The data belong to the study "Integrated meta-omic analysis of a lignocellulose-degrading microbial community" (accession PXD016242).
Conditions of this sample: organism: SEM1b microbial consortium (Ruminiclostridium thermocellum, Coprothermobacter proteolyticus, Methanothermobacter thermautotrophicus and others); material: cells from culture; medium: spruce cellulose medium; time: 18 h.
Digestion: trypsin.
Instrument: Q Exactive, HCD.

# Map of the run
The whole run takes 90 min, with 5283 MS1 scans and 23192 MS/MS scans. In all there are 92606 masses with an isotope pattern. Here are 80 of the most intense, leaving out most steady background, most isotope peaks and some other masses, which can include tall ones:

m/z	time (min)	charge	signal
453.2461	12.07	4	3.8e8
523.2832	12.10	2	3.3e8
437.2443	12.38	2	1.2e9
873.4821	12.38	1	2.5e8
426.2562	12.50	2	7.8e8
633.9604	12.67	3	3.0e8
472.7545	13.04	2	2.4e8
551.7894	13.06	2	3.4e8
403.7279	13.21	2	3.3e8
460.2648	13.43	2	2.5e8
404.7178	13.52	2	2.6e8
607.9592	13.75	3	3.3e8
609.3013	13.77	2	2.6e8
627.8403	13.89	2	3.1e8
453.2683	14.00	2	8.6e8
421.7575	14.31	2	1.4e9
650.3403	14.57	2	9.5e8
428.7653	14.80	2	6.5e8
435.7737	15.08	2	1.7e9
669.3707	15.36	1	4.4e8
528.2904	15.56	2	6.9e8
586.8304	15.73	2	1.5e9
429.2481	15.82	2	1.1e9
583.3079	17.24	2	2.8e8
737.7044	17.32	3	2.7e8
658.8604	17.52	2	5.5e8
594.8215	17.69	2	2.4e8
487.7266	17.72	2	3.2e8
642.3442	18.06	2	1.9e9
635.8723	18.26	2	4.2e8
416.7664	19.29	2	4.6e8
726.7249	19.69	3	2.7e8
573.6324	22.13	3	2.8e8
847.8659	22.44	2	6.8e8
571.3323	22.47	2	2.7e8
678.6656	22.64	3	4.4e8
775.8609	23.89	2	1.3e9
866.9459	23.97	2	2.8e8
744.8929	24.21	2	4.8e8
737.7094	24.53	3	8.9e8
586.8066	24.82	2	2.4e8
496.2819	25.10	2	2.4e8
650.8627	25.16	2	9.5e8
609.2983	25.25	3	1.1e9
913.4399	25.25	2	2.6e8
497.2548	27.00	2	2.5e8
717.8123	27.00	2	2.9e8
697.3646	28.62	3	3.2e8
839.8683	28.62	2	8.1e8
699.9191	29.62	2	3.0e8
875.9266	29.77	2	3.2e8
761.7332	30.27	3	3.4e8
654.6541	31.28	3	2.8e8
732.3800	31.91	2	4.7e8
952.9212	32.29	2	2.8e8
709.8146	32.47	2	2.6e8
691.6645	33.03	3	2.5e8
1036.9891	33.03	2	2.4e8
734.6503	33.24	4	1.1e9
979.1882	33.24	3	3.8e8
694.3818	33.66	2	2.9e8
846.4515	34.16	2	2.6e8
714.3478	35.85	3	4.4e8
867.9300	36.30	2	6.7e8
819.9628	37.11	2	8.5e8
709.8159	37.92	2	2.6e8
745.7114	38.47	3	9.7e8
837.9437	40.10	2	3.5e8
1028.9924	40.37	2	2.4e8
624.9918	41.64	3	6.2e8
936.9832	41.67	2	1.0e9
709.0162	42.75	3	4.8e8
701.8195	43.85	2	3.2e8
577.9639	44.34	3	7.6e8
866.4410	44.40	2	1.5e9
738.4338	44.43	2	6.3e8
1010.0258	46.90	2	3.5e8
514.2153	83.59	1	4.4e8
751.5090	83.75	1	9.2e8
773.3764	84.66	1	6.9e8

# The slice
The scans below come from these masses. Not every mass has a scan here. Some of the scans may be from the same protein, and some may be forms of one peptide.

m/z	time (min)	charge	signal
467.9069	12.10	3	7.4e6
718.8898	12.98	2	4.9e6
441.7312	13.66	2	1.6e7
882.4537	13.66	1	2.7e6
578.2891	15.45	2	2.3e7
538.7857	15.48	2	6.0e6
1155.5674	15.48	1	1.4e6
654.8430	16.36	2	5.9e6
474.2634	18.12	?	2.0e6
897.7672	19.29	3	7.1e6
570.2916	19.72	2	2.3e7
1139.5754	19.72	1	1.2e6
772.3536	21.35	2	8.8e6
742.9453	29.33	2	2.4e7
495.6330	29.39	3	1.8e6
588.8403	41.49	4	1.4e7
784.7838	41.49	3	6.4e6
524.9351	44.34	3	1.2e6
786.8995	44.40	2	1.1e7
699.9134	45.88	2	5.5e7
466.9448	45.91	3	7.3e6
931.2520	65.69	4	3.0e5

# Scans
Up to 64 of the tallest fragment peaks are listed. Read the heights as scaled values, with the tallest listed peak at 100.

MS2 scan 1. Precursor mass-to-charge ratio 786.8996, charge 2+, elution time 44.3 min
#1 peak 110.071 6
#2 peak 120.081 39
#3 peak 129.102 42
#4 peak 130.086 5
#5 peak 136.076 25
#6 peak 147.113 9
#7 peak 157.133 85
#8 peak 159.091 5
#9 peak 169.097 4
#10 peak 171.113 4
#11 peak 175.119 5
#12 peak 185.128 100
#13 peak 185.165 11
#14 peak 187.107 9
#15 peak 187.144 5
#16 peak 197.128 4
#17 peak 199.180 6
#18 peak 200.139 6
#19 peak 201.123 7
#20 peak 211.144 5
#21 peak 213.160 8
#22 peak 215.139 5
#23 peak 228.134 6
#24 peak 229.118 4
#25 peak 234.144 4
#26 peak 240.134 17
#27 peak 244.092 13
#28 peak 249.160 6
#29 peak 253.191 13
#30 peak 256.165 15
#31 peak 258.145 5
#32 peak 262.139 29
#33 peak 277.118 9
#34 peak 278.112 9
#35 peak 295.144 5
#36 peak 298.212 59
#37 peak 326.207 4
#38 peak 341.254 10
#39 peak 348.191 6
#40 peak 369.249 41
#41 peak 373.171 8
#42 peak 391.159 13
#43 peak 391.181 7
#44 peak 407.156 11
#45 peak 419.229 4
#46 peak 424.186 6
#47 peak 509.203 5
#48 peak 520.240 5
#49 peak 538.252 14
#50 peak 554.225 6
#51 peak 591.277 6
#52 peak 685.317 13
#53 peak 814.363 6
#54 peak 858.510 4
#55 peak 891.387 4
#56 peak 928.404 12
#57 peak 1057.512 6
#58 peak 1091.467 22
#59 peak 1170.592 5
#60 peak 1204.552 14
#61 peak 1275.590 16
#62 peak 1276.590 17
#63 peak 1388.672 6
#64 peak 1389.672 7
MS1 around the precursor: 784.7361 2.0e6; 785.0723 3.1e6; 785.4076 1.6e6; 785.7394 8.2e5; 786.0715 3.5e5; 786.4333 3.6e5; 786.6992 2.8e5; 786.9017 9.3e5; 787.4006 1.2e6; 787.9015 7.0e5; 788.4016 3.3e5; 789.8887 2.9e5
Fragment ions: 262.139 -> y2, 391.181 -> y3, 538.252 -> y4, 685.317 -> y5, 814.363 -> y6, 928.404 -> y7, 1091.467 -> y8, 1204.552 -> y9, 1275.590 -> y10, 1388.672 -> y11, 185.128 -> b2, 298.212 -> b3, 369.249 -> b4, 373.171 -> y3-H2O, 520.240 -> y4-H2O, 157.133 -> a2, 341.254 -> a4, 240.134 -> internal EK-H2O, 244.092 -> internal NE, 258.145 -> internal EK, 277.118 -> internal EF, 278.112 -> internal YN, 295.144 -> internal FF, 348.191 -> internal ALY, 391.159 -> internal NEF, 407.156 -> internal YNE, 424.186 -> internal EFF, 554.225 -> internal YNEF, 120.081 -> immonium F, 136.076 -> immonium Y, 1276.590 -> y10 isotope, 1389.672 -> y11 isotope
Possible identities:
1. AIIALYNEFFEKD (99%)
Source protein: Aspartokinase (lysC, L7VND7, Thermoclostridium stercorarium)

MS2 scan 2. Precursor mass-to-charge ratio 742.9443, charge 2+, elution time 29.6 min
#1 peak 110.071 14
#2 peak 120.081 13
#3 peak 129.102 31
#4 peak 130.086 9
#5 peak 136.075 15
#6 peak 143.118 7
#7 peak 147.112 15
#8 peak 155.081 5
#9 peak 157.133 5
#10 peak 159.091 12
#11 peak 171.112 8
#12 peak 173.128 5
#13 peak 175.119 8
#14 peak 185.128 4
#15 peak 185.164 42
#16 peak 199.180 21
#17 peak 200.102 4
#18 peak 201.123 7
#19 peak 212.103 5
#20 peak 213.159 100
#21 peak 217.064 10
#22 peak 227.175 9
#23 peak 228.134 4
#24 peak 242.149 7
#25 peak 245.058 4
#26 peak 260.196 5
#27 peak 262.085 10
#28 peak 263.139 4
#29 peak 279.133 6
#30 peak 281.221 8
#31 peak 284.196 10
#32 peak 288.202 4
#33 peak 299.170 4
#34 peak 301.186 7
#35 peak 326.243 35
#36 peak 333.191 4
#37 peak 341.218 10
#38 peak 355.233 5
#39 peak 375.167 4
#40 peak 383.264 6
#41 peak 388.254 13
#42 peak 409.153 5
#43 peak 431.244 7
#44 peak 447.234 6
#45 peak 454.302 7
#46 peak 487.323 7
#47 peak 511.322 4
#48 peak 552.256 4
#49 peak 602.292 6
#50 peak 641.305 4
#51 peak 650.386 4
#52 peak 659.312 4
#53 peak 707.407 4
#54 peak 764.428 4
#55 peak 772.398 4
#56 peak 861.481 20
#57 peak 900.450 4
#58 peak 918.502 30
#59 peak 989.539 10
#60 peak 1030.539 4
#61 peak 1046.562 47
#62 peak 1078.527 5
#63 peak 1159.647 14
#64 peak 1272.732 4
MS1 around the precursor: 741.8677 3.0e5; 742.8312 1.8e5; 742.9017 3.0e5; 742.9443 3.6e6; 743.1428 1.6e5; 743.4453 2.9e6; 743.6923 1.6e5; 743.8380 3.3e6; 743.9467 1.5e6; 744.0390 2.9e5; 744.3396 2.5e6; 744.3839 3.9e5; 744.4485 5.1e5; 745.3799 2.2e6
Fragment ions: 147.112 -> y1, 260.196 -> y2, 388.254 -> y4, 487.323 -> y5, 650.386 -> y6, 707.407 -> y7, 764.428 -> y8, 861.481 -> y9, 431.244 -> y9^2, 918.502 -> y10, 989.539 -> y11, 1046.562 -> y12, 1159.647 -> y13, 1272.732 -> y14, 213.159 -> b2, 326.243 -> b3, 129.102 -> y1-H2O, 130.086 -> y1-NH3, 185.164 -> a2, 143.118 -> internal IG-CO, 155.081 -> internal GP, 157.133 -> internal AI-CO, 171.112 -> internal IG, 185.128 -> internal AI, 199.180 -> internal II-CO, 212.103 -> internal GPG, 227.175 -> internal II, 228.134 -> internal VGA, 242.149 -> internal IGA, 263.139 -> internal YV, 284.196 -> internal IIG, 299.170 -> internal IGAG, 341.218 -> internal VGAI, 355.233 -> internal IIGA, 375.167 -> internal PGGY, 383.264 -> internal VIIG, 136.075 -> immonium Y
Possible identities:
1. IVIIGAGPGGYVGAIK (99%)
Source protein: Dihydrolipoyl dehydrogenase (LPD, F4LVP7, Tepidanaerobacter acetatoxydans)

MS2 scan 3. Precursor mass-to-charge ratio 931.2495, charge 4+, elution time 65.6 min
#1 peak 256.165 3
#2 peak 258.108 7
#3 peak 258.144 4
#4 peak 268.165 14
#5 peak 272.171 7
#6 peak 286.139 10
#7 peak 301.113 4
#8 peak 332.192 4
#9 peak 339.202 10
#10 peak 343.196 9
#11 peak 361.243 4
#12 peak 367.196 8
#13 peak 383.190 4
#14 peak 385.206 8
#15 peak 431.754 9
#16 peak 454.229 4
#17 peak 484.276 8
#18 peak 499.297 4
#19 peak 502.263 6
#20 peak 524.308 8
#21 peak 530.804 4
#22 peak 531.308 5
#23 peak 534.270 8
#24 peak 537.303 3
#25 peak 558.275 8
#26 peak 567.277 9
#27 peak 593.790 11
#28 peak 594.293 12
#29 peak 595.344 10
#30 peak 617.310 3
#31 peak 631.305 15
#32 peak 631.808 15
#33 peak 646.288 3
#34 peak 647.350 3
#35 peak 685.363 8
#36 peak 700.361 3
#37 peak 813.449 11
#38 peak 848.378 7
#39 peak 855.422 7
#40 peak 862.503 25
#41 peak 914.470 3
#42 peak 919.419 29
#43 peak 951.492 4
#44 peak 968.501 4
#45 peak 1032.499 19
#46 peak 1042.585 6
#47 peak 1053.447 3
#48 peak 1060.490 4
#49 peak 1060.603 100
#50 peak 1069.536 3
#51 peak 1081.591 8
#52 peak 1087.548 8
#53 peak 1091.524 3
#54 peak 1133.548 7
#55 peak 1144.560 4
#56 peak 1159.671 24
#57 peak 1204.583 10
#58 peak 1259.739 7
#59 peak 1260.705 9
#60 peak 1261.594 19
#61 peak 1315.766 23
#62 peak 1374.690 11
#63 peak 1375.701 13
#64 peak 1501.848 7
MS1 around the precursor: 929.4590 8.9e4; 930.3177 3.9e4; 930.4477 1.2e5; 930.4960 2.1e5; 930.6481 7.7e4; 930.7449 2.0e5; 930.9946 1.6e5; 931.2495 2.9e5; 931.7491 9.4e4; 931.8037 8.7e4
Fragment ions: 361.243 -> y3, 524.308 -> y4, 595.344 -> y5, 862.503 -> y8, 431.754 -> y8^2, 1060.603 -> y10, 530.804 -> y10^2, 1159.671 -> y11, 1315.766 -> y13, 1042.585 -> y10-H2O, 256.165 -> internal AAL, 258.144 -> internal SLG, 268.165 -> internal PAV, 286.139 -> internal GLD, 339.202 -> internal PAVA, 343.196 -> internal LTAG, 367.196 -> internal PTPA, 385.206 -> internal LEAA, 502.263 -> internal PAVAY, 537.303 -> internal PTPAVA, 531.308 -> y10^2 isotope
Possible identities:
1. KSGDMLEAALTAGIC(+57.02)STGLDVISLGVVPTPAVAYLTK as its M+3 isotope (60%)
Source protein: Phosphoglucosamine mutase (glmM, A0A1H2VB99, Tepidimicrobium xylanilyticum), if the peptide is right

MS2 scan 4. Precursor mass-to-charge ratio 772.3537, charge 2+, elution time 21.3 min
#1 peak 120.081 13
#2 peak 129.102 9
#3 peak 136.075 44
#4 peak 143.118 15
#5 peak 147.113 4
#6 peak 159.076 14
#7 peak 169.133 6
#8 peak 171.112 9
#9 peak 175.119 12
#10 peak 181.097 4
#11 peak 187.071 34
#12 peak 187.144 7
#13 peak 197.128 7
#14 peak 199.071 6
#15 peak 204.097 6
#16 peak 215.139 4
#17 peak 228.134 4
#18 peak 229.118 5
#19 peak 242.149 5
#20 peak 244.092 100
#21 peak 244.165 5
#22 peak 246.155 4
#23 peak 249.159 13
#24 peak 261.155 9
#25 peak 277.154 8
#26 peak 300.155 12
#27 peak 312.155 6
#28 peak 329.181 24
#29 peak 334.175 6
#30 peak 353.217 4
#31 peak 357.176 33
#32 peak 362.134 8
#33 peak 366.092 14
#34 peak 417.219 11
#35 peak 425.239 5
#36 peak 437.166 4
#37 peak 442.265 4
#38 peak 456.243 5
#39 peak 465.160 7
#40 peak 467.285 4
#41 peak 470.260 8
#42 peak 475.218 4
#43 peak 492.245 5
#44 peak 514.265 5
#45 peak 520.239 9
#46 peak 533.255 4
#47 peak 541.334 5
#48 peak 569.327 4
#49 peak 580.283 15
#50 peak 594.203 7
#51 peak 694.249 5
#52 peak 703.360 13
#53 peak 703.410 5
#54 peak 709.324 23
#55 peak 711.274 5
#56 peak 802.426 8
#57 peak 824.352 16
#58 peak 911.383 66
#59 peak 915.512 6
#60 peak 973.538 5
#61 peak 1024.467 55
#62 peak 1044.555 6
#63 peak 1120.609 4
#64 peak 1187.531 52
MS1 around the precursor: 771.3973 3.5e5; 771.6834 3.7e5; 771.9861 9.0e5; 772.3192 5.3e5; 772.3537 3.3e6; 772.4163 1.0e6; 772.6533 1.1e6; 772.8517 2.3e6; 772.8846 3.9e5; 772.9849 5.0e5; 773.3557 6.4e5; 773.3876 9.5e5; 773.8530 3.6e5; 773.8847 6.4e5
Fragment ions: 175.119 -> y1, 246.155 -> y2, 417.219 -> y4, 580.283 -> y5, 709.324 -> y6, 824.352 -> y7, 911.383 -> y8, 1024.467 -> y9, 1187.531 -> y10, 187.071 -> b2, 244.092 -> b3, 357.176 -> b4, 520.239 -> b5, 159.076 -> a2, 329.181 -> a4, 492.245 -> a5, 143.118 -> internal GL-CO, 171.112 -> internal GL, 242.149 -> internal AGL, 249.159 -> internal LY-CO, 277.154 -> internal LY, 334.175 -> internal GLY, 465.160 -> internal DEYG, 136.075 -> immonium Y
Possible identities:
1. DAGLYLSDEYGNAR (99%)
Source protein: Aspartokinase (lysC, L7VND7, Thermoclostridium stercorarium)

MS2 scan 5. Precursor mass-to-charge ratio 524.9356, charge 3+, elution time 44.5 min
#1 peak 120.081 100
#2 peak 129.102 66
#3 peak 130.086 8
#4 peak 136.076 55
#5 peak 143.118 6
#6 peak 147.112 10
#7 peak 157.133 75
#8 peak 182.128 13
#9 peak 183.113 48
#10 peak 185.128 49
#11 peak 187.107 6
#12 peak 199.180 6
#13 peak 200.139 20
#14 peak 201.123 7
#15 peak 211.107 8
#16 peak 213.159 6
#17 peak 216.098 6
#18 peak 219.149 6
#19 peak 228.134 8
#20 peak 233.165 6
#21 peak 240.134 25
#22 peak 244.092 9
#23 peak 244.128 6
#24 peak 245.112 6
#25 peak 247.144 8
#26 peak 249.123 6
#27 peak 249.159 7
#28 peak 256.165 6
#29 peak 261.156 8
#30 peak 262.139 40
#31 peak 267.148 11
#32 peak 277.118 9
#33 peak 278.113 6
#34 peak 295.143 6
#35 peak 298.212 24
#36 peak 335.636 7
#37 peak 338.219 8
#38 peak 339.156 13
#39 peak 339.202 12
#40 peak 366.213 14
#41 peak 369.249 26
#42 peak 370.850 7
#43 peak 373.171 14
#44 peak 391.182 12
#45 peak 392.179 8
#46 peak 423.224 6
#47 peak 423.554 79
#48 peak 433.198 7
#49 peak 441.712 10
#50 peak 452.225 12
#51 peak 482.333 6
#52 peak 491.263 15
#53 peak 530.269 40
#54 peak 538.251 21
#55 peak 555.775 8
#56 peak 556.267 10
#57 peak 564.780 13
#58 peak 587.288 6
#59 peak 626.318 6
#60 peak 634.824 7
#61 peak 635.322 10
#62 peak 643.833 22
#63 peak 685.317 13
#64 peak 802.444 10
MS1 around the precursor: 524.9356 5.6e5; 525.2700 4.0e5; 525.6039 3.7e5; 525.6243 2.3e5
The same neutral mass as scan 1, in a different charge state and at about the same time. The peaks in common include that scan's b2, b3, b4, y2, y3, y4 and y5.
Fragment ions: 262.139 -> y2, 391.182 -> y3, 538.251 -> y4, 685.317 -> y5, 185.128 -> b2, 298.212 -> b3, 369.249 -> b4, 482.333 -> b5, 244.128 -> y2-H2O, 245.112 -> y2-NH3, 373.171 -> y3-H2O, 157.133 -> a2, 216.098 -> internal NE-CO, 244.092 -> internal NE, 249.123 -> internal EF-CO, 267.148 -> internal FF-CO, 277.118 -> internal EF, 278.113 -> internal YN, 295.143 -> internal FF, 120.081 -> immonium F, 136.076 -> immonium Y
Possible identities:
1. AIIALYNEFFEKD (99%)
Source protein: Aspartokinase (lysC, L7VND7, Thermoclostridium stercorarium)

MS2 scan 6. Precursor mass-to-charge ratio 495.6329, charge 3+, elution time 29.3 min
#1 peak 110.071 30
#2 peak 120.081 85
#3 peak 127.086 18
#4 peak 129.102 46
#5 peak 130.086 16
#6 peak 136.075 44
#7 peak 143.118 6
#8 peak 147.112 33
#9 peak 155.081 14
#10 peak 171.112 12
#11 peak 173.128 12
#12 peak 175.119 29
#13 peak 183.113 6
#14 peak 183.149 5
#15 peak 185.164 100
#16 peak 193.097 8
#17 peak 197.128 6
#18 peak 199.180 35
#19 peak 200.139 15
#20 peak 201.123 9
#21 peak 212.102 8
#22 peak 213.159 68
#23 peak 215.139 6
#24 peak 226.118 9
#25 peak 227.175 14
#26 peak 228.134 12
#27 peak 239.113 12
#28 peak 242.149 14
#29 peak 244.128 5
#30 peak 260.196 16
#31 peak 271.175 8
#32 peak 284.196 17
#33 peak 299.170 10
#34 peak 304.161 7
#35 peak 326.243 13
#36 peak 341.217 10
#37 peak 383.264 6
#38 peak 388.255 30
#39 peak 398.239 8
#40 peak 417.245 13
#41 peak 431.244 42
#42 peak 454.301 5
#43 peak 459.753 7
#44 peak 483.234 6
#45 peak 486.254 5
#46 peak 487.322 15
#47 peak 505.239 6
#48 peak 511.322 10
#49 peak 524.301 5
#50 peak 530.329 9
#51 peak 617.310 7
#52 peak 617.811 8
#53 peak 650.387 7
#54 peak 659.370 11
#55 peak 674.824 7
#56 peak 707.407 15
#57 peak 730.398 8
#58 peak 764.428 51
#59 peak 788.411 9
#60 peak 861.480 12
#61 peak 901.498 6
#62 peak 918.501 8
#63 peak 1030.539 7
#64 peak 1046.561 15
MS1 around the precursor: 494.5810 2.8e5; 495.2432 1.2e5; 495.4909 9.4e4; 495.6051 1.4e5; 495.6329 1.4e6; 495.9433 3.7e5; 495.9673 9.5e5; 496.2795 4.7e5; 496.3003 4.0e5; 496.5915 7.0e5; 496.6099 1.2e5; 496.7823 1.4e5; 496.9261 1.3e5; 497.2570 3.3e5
Same neutral mass as scan 2, at another charge and at about the same time. The peaks in common include scan 2's y5, y6, y7, y8, y9, y9^2, y10 and y12.
Fragment ions: 147.112 -> y1, 260.196 -> y2, 388.255 -> y4, 487.322 -> y5, 650.387 -> y6, 707.407 -> y7, 764.428 -> y8, 861.480 -> y9, 431.244 -> y9^2, 918.501 -> y10, 459.753 -> y10^2, 1046.561 -> y12, 213.159 -> b2, 326.243 -> b3, 129.102 -> y1-H2O, 130.086 -> y1-NH3, 185.164 -> a2, 127.086 -> internal GP-CO, 143.118 -> internal IG-CO, 155.081 -> internal GP, 171.112 -> internal IG, 199.180 -> internal II-CO, 212.102 -> internal GPG, 226.118 -> internal AGP, 227.175 -> internal II, 228.134 -> internal VGA, 242.149 -> internal IGA, 284.196 -> internal IIG, 299.170 -> internal IGAG, 341.217 -> internal VGAI, 383.264 -> internal VIIG, 136.075 -> immonium Y
Possible identities:
1. IVIIGAGPGGYVGAIK (99%)
Source protein: Dihydrolipoyl dehydrogenase (LPD, F4LVP7, Tepidanaerobacter acetatoxydans)
Probable co-eluting peptide: VLDKEIEELIER, charge 3, m/z 495.94; its peaks: 175.119 -> y1, 304.161 -> y2, 417.245 -> y3, 530.329 -> y4, 659.370 -> y5, 788.411 -> y6, 901.498 -> y7, 1030.539 -> y8

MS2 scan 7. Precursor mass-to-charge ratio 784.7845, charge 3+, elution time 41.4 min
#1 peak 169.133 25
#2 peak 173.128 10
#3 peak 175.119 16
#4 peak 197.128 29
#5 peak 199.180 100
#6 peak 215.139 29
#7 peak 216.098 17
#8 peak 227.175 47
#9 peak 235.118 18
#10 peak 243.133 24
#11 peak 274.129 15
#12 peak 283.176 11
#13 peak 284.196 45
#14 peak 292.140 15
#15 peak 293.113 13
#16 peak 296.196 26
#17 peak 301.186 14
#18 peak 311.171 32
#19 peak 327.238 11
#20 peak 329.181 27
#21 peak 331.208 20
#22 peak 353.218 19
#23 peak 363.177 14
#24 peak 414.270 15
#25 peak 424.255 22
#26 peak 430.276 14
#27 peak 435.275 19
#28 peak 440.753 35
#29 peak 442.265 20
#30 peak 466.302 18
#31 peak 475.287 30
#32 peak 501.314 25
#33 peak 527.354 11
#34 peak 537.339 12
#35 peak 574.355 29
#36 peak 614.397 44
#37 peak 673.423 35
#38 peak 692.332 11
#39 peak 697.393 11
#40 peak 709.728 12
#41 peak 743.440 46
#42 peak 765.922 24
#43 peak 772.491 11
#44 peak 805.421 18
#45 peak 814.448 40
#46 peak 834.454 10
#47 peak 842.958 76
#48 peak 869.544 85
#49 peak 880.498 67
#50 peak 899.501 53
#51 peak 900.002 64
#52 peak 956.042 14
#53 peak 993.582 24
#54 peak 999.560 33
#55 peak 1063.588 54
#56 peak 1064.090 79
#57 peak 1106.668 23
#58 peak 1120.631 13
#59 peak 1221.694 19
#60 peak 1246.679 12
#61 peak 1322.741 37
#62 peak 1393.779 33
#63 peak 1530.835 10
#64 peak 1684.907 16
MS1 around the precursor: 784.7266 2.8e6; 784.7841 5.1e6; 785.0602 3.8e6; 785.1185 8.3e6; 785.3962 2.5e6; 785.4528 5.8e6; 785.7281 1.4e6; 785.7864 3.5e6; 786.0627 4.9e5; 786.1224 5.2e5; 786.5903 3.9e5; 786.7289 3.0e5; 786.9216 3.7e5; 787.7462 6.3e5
Fragment ions: 880.498 -> y8, 440.753 -> y8^2, 993.582 -> y9, 1106.668 -> y10, 1221.694 -> y11, 1322.741 -> y12, 1393.779 -> y13, 697.393 -> y13^2, 1530.835 -> y14, 765.922 -> y14^2, 814.448 -> y15^2, 1684.907 -> y16, 842.958 -> y16^2, 899.501 -> y17^2, 956.042 -> y18^2, 999.560 -> y19^2, 1063.588 -> y21^2, 227.175 -> b2, 284.196 -> b3, 442.265 -> b5, 1246.679 -> b13, 834.454 -> y16-NH3^2, 424.255 -> b5-H2O, 537.339 -> b6-H2O, 199.180 -> a2, 900.002 -> y17^2 isotope, 1064.090 -> y21^2 isotope
Possible identities:
1. LLGASIIGPHATDIIHELVVGVK (90%)
Source protein: Dihydrolipoyl dehydrogenase (LPD, F4LVP7, Tepidanaerobacter acetatoxydans)

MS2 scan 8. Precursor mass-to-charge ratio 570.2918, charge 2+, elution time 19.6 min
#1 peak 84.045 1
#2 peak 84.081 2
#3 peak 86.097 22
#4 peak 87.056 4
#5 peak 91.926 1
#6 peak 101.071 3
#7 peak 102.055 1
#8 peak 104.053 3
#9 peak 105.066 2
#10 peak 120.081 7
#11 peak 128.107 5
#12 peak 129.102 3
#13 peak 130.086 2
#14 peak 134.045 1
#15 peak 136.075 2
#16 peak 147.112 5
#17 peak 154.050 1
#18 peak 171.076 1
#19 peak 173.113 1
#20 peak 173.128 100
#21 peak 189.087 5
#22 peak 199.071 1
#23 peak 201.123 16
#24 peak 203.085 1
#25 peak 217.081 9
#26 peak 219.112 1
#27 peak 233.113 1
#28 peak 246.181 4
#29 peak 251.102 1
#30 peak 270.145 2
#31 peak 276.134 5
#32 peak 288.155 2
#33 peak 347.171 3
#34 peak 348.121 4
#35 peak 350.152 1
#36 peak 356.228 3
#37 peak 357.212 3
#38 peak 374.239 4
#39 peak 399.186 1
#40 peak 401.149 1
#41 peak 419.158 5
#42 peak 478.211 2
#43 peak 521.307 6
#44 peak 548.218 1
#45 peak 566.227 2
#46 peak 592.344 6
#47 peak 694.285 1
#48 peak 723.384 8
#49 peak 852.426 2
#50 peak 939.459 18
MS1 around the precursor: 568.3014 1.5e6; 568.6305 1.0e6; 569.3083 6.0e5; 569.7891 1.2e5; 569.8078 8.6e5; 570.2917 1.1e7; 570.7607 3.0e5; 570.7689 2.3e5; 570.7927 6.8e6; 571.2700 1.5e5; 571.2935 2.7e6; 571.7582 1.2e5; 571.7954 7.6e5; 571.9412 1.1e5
Fragment ions: 147.112 -> y1, 246.181 -> y2, 374.239 -> y3, 521.307 -> y4, 592.344 -> y5, 723.384 -> y6, 852.426 -> y7, 939.459 -> y8, 201.123 -> b2, 288.155 -> b3, 129.102 -> y1-H2O, 130.086 -> y1-NH3, 356.228 -> y3-H2O, 357.212 -> y3-NH3, 270.145 -> b3-H2O, 399.186 -> b4-H2O, 173.128 -> a2, 189.087 -> internal SE-CO, 199.071 -> internal SE-H2O, 203.085 -> internal MA, 217.081 -> internal SE, 219.112 -> internal AF, 276.134 -> internal FQ, 347.171 -> internal AFQ, 348.121 -> internal SEM, 350.152 -> internal MAF, 419.158 -> internal SEMA, 478.211 -> internal MAFQ, 84.045 -> immonium E-H2O, 84.081 -> immonium K-NH3, 86.097 -> immonium L/I, 101.071 -> immonium Q, 102.055 -> immonium E, 104.053 -> immonium M, 120.081 -> immonium F
Possible identities:
1. SISEMAFQVK (99%)
Source protein: Gamma-glutamyl phosphate reductase (proA, A3DC22, Acetivibrio thermocellus)

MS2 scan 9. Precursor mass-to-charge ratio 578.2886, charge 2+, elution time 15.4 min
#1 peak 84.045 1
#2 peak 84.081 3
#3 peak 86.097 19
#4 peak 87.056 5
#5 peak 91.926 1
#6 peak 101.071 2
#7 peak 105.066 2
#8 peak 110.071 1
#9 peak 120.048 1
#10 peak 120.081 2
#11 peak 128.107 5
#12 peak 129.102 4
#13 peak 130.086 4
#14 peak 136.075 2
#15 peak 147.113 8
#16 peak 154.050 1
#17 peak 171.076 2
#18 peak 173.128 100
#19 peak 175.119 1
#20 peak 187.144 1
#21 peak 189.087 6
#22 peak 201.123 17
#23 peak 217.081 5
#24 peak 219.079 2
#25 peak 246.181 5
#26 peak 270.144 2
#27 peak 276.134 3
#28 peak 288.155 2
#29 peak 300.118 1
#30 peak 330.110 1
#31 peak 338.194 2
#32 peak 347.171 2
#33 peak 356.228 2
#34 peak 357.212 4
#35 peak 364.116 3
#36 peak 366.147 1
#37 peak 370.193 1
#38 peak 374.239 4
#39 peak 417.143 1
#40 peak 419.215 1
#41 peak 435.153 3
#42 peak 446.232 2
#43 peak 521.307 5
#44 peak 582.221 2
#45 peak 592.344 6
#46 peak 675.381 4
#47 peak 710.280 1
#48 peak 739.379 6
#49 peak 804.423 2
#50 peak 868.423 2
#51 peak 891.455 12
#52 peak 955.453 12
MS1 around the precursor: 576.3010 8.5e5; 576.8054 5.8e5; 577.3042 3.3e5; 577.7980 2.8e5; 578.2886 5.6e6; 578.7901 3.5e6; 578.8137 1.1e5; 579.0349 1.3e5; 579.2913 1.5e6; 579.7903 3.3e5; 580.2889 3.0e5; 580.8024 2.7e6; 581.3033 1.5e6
Relative to scan 8, this peptide measures about 15.99 Da heavier. Shared peaks include that scan's b2, b3, y1, y2, y3, y4 and y5. Moved by the same mass: scan 8's y6 to 739.379, y7 to 868.423, y8 to 955.453.
Fragment ions: 147.113 -> y1, 246.181 -> y2, 374.239 -> y3, 521.307 -> y4, 592.344 -> y5, 739.379 -> y6, 370.193 -> y6^2, 868.423 -> y7, 955.453 -> y8, 201.123 -> b2, 288.155 -> b3, 129.102 -> y1-H2O, 130.086 -> y1-NH3, 356.228 -> y3-H2O, 357.212 -> y3-NH3, 675.381 -> y6-CH4SO, 338.194 -> y6-CH4SO^2, 804.423 -> y7-CH4SO, 891.455 -> y8-CH4SO, 270.144 -> b3-H2O, 173.128 -> a2, 189.087 -> internal SE-CO, 217.081 -> internal SE, 219.079 -> internal M(+15.99)A, 276.134 -> internal FQ, 347.171 -> internal AFQ, 364.116 -> internal SEM(+15.99), 366.147 -> internal M(+15.99)AF, 435.153 -> internal SEM(+15.99)A, 84.045 -> immonium E-H2O, 84.081 -> immonium K-NH3, 86.097 -> immonium L/I, 101.071 -> immonium Q, 120.081 -> immonium F
Possible identities:
1. SISEM(+15.99)AFQVK (99%)
Source protein: Gamma-glutamyl phosphate reductase (proA, A3DC22, Acetivibrio thermocellus)

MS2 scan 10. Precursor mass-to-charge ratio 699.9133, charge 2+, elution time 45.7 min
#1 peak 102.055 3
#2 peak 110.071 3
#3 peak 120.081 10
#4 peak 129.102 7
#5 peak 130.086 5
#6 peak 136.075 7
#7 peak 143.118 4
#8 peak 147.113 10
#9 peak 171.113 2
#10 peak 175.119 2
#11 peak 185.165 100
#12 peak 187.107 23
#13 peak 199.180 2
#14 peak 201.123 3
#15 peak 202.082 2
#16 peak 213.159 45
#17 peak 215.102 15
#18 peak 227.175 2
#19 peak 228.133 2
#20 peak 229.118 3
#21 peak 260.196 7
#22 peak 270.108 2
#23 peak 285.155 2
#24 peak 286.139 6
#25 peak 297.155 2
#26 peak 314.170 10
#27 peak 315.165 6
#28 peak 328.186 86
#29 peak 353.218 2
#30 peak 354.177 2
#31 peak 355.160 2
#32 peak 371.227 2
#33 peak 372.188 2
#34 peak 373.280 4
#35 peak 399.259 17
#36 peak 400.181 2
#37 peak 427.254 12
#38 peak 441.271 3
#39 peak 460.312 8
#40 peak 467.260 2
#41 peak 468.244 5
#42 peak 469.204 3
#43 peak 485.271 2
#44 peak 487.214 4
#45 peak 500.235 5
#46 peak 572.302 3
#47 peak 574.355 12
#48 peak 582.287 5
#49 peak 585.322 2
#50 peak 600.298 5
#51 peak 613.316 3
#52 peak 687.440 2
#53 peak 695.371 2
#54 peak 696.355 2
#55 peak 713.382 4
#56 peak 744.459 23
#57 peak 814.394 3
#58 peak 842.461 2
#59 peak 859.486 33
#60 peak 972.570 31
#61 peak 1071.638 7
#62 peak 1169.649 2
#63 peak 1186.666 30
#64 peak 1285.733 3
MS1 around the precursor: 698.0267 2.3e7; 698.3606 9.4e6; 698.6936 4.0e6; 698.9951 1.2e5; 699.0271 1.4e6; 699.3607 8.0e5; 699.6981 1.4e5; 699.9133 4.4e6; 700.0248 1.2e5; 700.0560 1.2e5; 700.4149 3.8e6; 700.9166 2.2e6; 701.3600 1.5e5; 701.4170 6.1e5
Fragment ions: 147.113 -> y1, 260.196 -> y2, 373.280 -> y3, 460.312 -> y4, 574.355 -> y5, 687.440 -> y6, 744.459 -> y7, 859.486 -> y8, 972.570 -> y9, 1071.638 -> y10, 1186.666 -> y11, 1285.733 -> y12, 213.159 -> b2, 328.186 -> b3, 427.254 -> b4, 129.102 -> y1-H2O, 130.086 -> y1-NH3, 842.461 -> y8-NH3, 1169.649 -> y11-NH3, 585.322 -> y11-NH3^2, 185.165 -> a2, 399.259 -> a4, 143.118 -> internal GI-CO, 171.113 -> internal GI, 187.107 -> internal VD-CO, 199.180 -> internal LI-CO, 201.123 -> internal SL, 202.082 -> internal NS, 215.102 -> internal VD, 227.175 -> internal LI, 228.133 -> internal IN, 229.118 -> internal ID, 285.155 -> internal GIN, 286.139 -> internal IDG, 297.155 -> internal INS-H2O, 314.170 -> internal VDV, 315.165 -> internal INS, 372.188 -> internal GINS, 400.181 -> internal DGIN
Possible identities:
1. IVDVIDGINSLIK (99%)
Source protein: Gamma-glutamyl phosphate reductase (proA, A3DC22, Acetivibrio thermocellus)

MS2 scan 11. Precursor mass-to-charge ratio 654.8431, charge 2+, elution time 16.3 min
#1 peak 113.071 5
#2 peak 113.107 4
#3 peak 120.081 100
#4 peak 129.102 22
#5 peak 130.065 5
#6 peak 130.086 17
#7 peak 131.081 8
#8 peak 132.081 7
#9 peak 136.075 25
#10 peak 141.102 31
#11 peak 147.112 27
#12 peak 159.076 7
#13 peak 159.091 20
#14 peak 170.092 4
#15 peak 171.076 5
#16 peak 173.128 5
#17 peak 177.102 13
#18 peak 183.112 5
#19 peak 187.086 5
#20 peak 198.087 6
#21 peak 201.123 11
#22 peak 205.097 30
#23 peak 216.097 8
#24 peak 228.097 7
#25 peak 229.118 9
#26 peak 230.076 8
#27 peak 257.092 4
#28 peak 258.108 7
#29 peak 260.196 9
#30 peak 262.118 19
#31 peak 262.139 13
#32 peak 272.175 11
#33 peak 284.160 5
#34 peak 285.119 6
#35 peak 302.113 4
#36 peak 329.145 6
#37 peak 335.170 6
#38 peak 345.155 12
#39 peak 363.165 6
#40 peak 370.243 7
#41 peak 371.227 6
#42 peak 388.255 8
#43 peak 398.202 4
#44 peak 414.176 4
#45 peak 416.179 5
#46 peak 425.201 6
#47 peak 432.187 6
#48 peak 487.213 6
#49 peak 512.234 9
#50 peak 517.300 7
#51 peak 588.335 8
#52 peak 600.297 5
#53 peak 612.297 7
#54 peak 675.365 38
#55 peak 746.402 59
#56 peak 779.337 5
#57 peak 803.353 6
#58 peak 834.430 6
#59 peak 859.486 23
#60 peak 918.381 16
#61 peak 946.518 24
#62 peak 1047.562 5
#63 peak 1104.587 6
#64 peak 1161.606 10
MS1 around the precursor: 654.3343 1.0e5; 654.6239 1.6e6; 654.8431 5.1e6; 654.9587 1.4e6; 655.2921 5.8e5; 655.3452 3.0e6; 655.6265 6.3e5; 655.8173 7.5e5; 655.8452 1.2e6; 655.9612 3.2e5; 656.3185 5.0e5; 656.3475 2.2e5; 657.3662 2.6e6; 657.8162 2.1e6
Fragment ions: none
Possible identities: none found

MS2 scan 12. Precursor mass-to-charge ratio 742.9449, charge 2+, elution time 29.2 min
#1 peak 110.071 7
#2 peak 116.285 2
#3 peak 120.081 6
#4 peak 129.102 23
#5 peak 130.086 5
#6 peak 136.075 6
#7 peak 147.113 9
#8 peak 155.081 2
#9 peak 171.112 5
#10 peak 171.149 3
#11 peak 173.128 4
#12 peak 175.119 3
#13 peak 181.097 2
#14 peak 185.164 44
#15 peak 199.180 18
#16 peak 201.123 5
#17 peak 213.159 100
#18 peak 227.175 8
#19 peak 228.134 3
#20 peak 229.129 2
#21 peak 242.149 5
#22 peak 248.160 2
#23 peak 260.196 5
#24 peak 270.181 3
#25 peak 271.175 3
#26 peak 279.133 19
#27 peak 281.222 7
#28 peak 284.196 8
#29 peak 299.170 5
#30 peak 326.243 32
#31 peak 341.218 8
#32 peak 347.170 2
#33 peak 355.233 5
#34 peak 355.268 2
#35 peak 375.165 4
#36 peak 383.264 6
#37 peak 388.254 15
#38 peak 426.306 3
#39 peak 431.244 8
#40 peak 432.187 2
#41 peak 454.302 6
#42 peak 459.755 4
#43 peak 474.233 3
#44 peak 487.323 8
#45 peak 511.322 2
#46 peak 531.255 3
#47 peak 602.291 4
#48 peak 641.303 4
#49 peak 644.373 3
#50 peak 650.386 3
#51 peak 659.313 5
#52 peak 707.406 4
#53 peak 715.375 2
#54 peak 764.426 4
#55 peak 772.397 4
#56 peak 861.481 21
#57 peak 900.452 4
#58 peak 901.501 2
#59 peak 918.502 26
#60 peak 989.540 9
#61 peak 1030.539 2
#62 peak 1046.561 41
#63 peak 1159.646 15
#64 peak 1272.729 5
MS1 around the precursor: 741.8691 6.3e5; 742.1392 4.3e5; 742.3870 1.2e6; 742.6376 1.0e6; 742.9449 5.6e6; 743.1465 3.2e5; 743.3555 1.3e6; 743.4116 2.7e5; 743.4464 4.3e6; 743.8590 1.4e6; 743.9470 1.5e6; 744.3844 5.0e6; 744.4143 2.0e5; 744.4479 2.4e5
Same precursor as scan 2 and at about the same time. The peaks in common include scan 2's y8, y9, y9^2, y10, y11, y12, y13 and y14.
Fragment ions: 147.113 -> y1, 260.196 -> y2, 388.254 -> y4, 487.323 -> y5, 650.386 -> y6, 707.406 -> y7, 764.426 -> y8, 861.481 -> y9, 431.244 -> y9^2, 918.502 -> y10, 459.755 -> y10^2, 989.540 -> y11, 1046.561 -> y12, 1159.646 -> y13, 1272.729 -> y14, 213.159 -> b2, 326.243 -> b3, 129.102 -> y1-H2O, 130.086 -> y1-NH3, 185.164 -> a2, 155.081 -> internal GP, 171.112 -> internal IG, 199.180 -> internal II-CO, 227.175 -> internal II, 228.134 -> internal VGA, 242.149 -> internal IGA, 284.196 -> internal IIG, 299.170 -> internal IGAG, 341.218 -> internal VGAI, 355.233 -> internal IIGA, 375.165 -> internal PGGY, 383.264 -> internal VIIG, 474.233 -> internal PGGYV, 531.255 -> internal PGGYVG, 136.075 -> immonium Y
Possible identities:
1. IVIIGAGPGGYVGAIK (99%)
Source protein: Dihydrolipoyl dehydrogenase (LPD, F4LVP7, Tepidanaerobacter acetatoxydans)

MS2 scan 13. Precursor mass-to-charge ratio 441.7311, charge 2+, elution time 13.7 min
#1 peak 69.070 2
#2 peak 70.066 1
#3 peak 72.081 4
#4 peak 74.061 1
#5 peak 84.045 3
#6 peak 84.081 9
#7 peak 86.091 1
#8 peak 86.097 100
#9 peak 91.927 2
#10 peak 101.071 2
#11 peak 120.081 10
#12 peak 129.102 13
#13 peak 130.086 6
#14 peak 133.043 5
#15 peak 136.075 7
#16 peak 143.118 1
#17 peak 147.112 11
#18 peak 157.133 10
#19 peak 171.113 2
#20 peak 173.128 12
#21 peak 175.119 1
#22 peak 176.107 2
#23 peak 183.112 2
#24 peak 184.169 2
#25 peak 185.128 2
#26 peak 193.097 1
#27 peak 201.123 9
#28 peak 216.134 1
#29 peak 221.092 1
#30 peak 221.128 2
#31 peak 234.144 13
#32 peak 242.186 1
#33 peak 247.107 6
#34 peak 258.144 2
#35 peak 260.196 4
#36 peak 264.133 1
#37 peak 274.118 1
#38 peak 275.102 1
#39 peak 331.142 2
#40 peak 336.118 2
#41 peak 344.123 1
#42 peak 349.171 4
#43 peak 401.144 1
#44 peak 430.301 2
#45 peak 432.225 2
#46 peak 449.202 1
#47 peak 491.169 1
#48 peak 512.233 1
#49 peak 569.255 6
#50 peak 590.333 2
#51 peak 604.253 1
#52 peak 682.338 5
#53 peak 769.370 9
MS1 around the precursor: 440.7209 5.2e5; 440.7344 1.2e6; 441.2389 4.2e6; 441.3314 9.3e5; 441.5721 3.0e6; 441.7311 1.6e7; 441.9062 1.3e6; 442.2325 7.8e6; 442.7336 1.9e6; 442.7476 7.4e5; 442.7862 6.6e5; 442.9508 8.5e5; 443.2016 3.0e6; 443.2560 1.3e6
Fragment ions: 147.112 -> y1, 234.144 -> y2, 349.171 -> y3, 512.233 -> y4, 569.255 -> y5, 682.338 -> y6, 769.370 -> y7, 201.123 -> b2, 129.102 -> y1-H2O, 130.086 -> y1-NH3, 216.134 -> y2-H2O, 183.112 -> b2-H2O, 173.128 -> a2, 143.118 -> internal LG-CO, 171.113 -> internal LG, 193.097 -> internal GY-CO, 221.092 -> internal GY, 258.144 -> internal SLG, 336.118 -> internal GYD, 449.202 -> internal LGYD, 84.081 -> immonium K-NH3, 86.097 -> immonium L/I, 136.075 -> immonium Y
Possible identities:
1. ISLGYDSK (99%)
Source protein: Aspartokinase (lysC, L7VND7, Thermoclostridium stercorarium)

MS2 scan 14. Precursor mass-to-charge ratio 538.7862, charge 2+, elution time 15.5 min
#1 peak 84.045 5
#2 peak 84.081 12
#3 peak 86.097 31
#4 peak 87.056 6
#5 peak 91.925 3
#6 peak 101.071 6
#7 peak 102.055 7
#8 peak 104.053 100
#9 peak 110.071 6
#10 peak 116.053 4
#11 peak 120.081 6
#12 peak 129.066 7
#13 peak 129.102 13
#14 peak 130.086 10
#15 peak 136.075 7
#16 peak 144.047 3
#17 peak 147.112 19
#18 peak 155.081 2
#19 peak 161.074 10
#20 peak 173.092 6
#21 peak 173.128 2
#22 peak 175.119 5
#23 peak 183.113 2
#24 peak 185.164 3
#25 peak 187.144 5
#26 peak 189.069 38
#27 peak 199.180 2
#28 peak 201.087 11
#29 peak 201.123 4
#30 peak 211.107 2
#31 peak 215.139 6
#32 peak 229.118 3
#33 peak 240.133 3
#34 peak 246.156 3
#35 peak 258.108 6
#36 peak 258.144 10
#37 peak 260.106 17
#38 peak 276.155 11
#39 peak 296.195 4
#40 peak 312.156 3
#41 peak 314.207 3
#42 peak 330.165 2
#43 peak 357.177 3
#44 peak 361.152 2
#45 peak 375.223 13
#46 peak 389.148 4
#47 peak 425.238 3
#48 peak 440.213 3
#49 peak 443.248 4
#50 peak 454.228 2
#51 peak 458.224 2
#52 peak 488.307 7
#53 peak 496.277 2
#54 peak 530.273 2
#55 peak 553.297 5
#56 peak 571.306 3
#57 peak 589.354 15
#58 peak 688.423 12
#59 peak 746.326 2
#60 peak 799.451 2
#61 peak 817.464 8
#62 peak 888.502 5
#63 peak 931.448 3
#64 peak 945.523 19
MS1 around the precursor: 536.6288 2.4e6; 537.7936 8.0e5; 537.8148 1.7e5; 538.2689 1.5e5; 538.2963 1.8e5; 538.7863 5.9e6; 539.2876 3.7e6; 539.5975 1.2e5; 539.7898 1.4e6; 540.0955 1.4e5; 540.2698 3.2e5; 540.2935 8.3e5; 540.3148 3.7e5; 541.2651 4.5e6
Fragment ions: none
Possible identities: unknown

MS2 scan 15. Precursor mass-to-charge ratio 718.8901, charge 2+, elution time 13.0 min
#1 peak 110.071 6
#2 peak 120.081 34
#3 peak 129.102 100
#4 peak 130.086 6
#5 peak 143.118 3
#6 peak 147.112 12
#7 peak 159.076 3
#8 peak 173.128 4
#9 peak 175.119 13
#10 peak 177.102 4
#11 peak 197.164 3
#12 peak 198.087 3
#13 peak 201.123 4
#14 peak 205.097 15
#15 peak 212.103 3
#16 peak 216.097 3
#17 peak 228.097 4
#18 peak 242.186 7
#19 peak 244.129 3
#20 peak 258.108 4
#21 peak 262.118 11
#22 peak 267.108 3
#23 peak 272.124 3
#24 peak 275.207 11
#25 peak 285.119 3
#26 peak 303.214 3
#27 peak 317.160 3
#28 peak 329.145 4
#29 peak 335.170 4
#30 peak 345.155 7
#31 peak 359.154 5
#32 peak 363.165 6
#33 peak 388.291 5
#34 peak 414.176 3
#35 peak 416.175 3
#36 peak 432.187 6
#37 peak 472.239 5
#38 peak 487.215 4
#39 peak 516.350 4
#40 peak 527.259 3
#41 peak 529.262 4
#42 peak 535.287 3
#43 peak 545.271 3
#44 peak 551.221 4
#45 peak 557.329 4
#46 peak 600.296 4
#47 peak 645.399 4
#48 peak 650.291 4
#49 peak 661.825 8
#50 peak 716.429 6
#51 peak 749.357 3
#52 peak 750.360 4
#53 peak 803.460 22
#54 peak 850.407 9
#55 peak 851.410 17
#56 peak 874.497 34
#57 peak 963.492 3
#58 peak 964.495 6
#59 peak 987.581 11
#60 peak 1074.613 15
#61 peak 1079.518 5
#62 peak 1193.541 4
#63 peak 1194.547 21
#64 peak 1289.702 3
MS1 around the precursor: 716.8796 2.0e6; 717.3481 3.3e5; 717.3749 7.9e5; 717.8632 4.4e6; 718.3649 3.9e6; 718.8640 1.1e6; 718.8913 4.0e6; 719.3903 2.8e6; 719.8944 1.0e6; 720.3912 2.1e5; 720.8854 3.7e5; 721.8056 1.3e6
Fragment ions: 147.112 -> y1, 388.291 -> y3, 516.350 -> y4, 716.429 -> y6, 803.460 -> y7, 874.497 -> y8, 987.581 -> y9, 1074.613 -> y10, 1289.702 -> y13, 205.097 -> b2, 262.118 -> b3, 363.165 -> b4, 129.102 -> y1-H2O, 130.086 -> y1-NH3, 345.155 -> b4-H2O, 432.187 -> b5-H2O, 545.271 -> b6-H2O, 177.102 -> a2, 335.170 -> a4, 198.087 -> internal GGT-H2O, 216.097 -> internal GGT, 329.145 -> internal AEQ, 359.154 -> internal ASAE, 416.175 -> internal SAEQ, 120.081 -> immonium F
Possible identities:
1. FGGTSLASAEQVK(+14.02)K (45%)
2. FGGTSLASAE(+14.02)QVKK (10%)
The peaks do not settle the modification site.
Source protein: Aspartokinase (lysC, L7VND7, Thermoclostridium stercorarium), if the peptide is right

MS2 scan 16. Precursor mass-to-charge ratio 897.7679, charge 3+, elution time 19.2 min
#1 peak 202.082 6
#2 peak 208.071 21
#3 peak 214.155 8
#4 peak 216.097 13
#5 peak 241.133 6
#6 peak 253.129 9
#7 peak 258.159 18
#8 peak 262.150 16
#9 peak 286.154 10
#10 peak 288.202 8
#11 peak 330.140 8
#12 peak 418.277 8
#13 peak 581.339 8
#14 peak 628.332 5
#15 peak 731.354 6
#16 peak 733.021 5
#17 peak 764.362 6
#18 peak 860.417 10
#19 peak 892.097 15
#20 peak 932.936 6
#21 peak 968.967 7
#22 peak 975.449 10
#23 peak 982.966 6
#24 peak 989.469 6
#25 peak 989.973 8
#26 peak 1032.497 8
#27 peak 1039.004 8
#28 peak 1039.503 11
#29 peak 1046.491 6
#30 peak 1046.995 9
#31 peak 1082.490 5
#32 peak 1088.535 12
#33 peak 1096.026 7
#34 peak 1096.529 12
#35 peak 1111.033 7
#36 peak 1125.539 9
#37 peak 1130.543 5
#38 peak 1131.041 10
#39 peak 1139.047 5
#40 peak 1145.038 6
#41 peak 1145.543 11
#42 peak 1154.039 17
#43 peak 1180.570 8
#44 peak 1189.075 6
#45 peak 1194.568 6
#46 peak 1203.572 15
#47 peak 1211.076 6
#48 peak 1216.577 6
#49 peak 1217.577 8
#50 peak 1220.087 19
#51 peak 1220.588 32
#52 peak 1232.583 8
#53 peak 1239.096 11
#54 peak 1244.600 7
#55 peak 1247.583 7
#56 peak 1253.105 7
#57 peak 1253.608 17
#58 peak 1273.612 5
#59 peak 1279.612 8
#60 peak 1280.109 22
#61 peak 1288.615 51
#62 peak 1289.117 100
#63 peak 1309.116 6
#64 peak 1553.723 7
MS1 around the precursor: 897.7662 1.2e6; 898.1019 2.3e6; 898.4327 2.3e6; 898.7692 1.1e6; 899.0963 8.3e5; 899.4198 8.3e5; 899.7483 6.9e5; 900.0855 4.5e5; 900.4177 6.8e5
Fragment ions: none
Possible identities: unknown

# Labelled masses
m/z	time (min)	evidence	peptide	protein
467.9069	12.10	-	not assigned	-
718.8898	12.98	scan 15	FGGTSLASAEQVK(+14.02)K (only a guess)	lysC, if the peptide is right
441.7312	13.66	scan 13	ISLGYDSK	lysC
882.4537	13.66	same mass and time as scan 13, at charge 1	ISLGYDSK	lysC
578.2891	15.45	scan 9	SISEM(+15.99)AFQVK	proA
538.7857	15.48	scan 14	not assigned	-
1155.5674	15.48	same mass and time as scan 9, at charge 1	SISEM(+15.99)AFQVK	proA
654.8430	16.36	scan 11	not assigned	-
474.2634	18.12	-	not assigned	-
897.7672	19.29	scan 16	not assigned	-
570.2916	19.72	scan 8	SISEMAFQVK	proA
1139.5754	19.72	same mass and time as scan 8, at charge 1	SISEMAFQVK	proA
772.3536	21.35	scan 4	DAGLYLSDEYGNAR	lysC
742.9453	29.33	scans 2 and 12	IVIIGAGPGGYVGAIK	LPD
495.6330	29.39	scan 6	IVIIGAGPGGYVGAIK	LPD
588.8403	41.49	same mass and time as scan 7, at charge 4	LLGASIIGPHATDIIHELVVGVK	LPD
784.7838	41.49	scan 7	LLGASIIGPHATDIIHELVVGVK	LPD
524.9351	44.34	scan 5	AIIALYNEFFEKD	lysC
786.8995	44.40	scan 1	AIIALYNEFFEKD	lysC
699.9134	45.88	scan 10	IVDVIDGINSLIK	proA
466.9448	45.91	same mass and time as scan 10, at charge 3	IVDVIDGINSLIK	proA
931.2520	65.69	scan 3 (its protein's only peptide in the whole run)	KSGDMLEAALTAGIC(+57.02)STGLDVISLGVVPTPAVAYLTK as its M+3 isotope (uncertain)	glmM, if the peptide is right (rests on one peptide)

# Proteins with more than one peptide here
- Scans 1, 4, 5 and 13: 3 peptides of Aspartokinase (lysC, L7VND7, Thermoclostridium stercorarium). These scans cover residues 101-108, 145-158 and 439-451 of its 451 residues. Scan 15 may belong here too.
- Scans 2, 6, 7 and 12: 2 peptides of Dihydrolipoyl dehydrogenase (LPD, F4LVP7, Tepidanaerobacter acetatoxydans). These scans cover residues 5-20 and 401-423 of its 460 residues.
- Scans 8, 9 and 10: 2 peptides of Gamma-glutamyl phosphate reductase (proA, A3DC22, Acetivibrio thermocellus). These scans cover residues 2-11 and 74-86 of its 431 residues.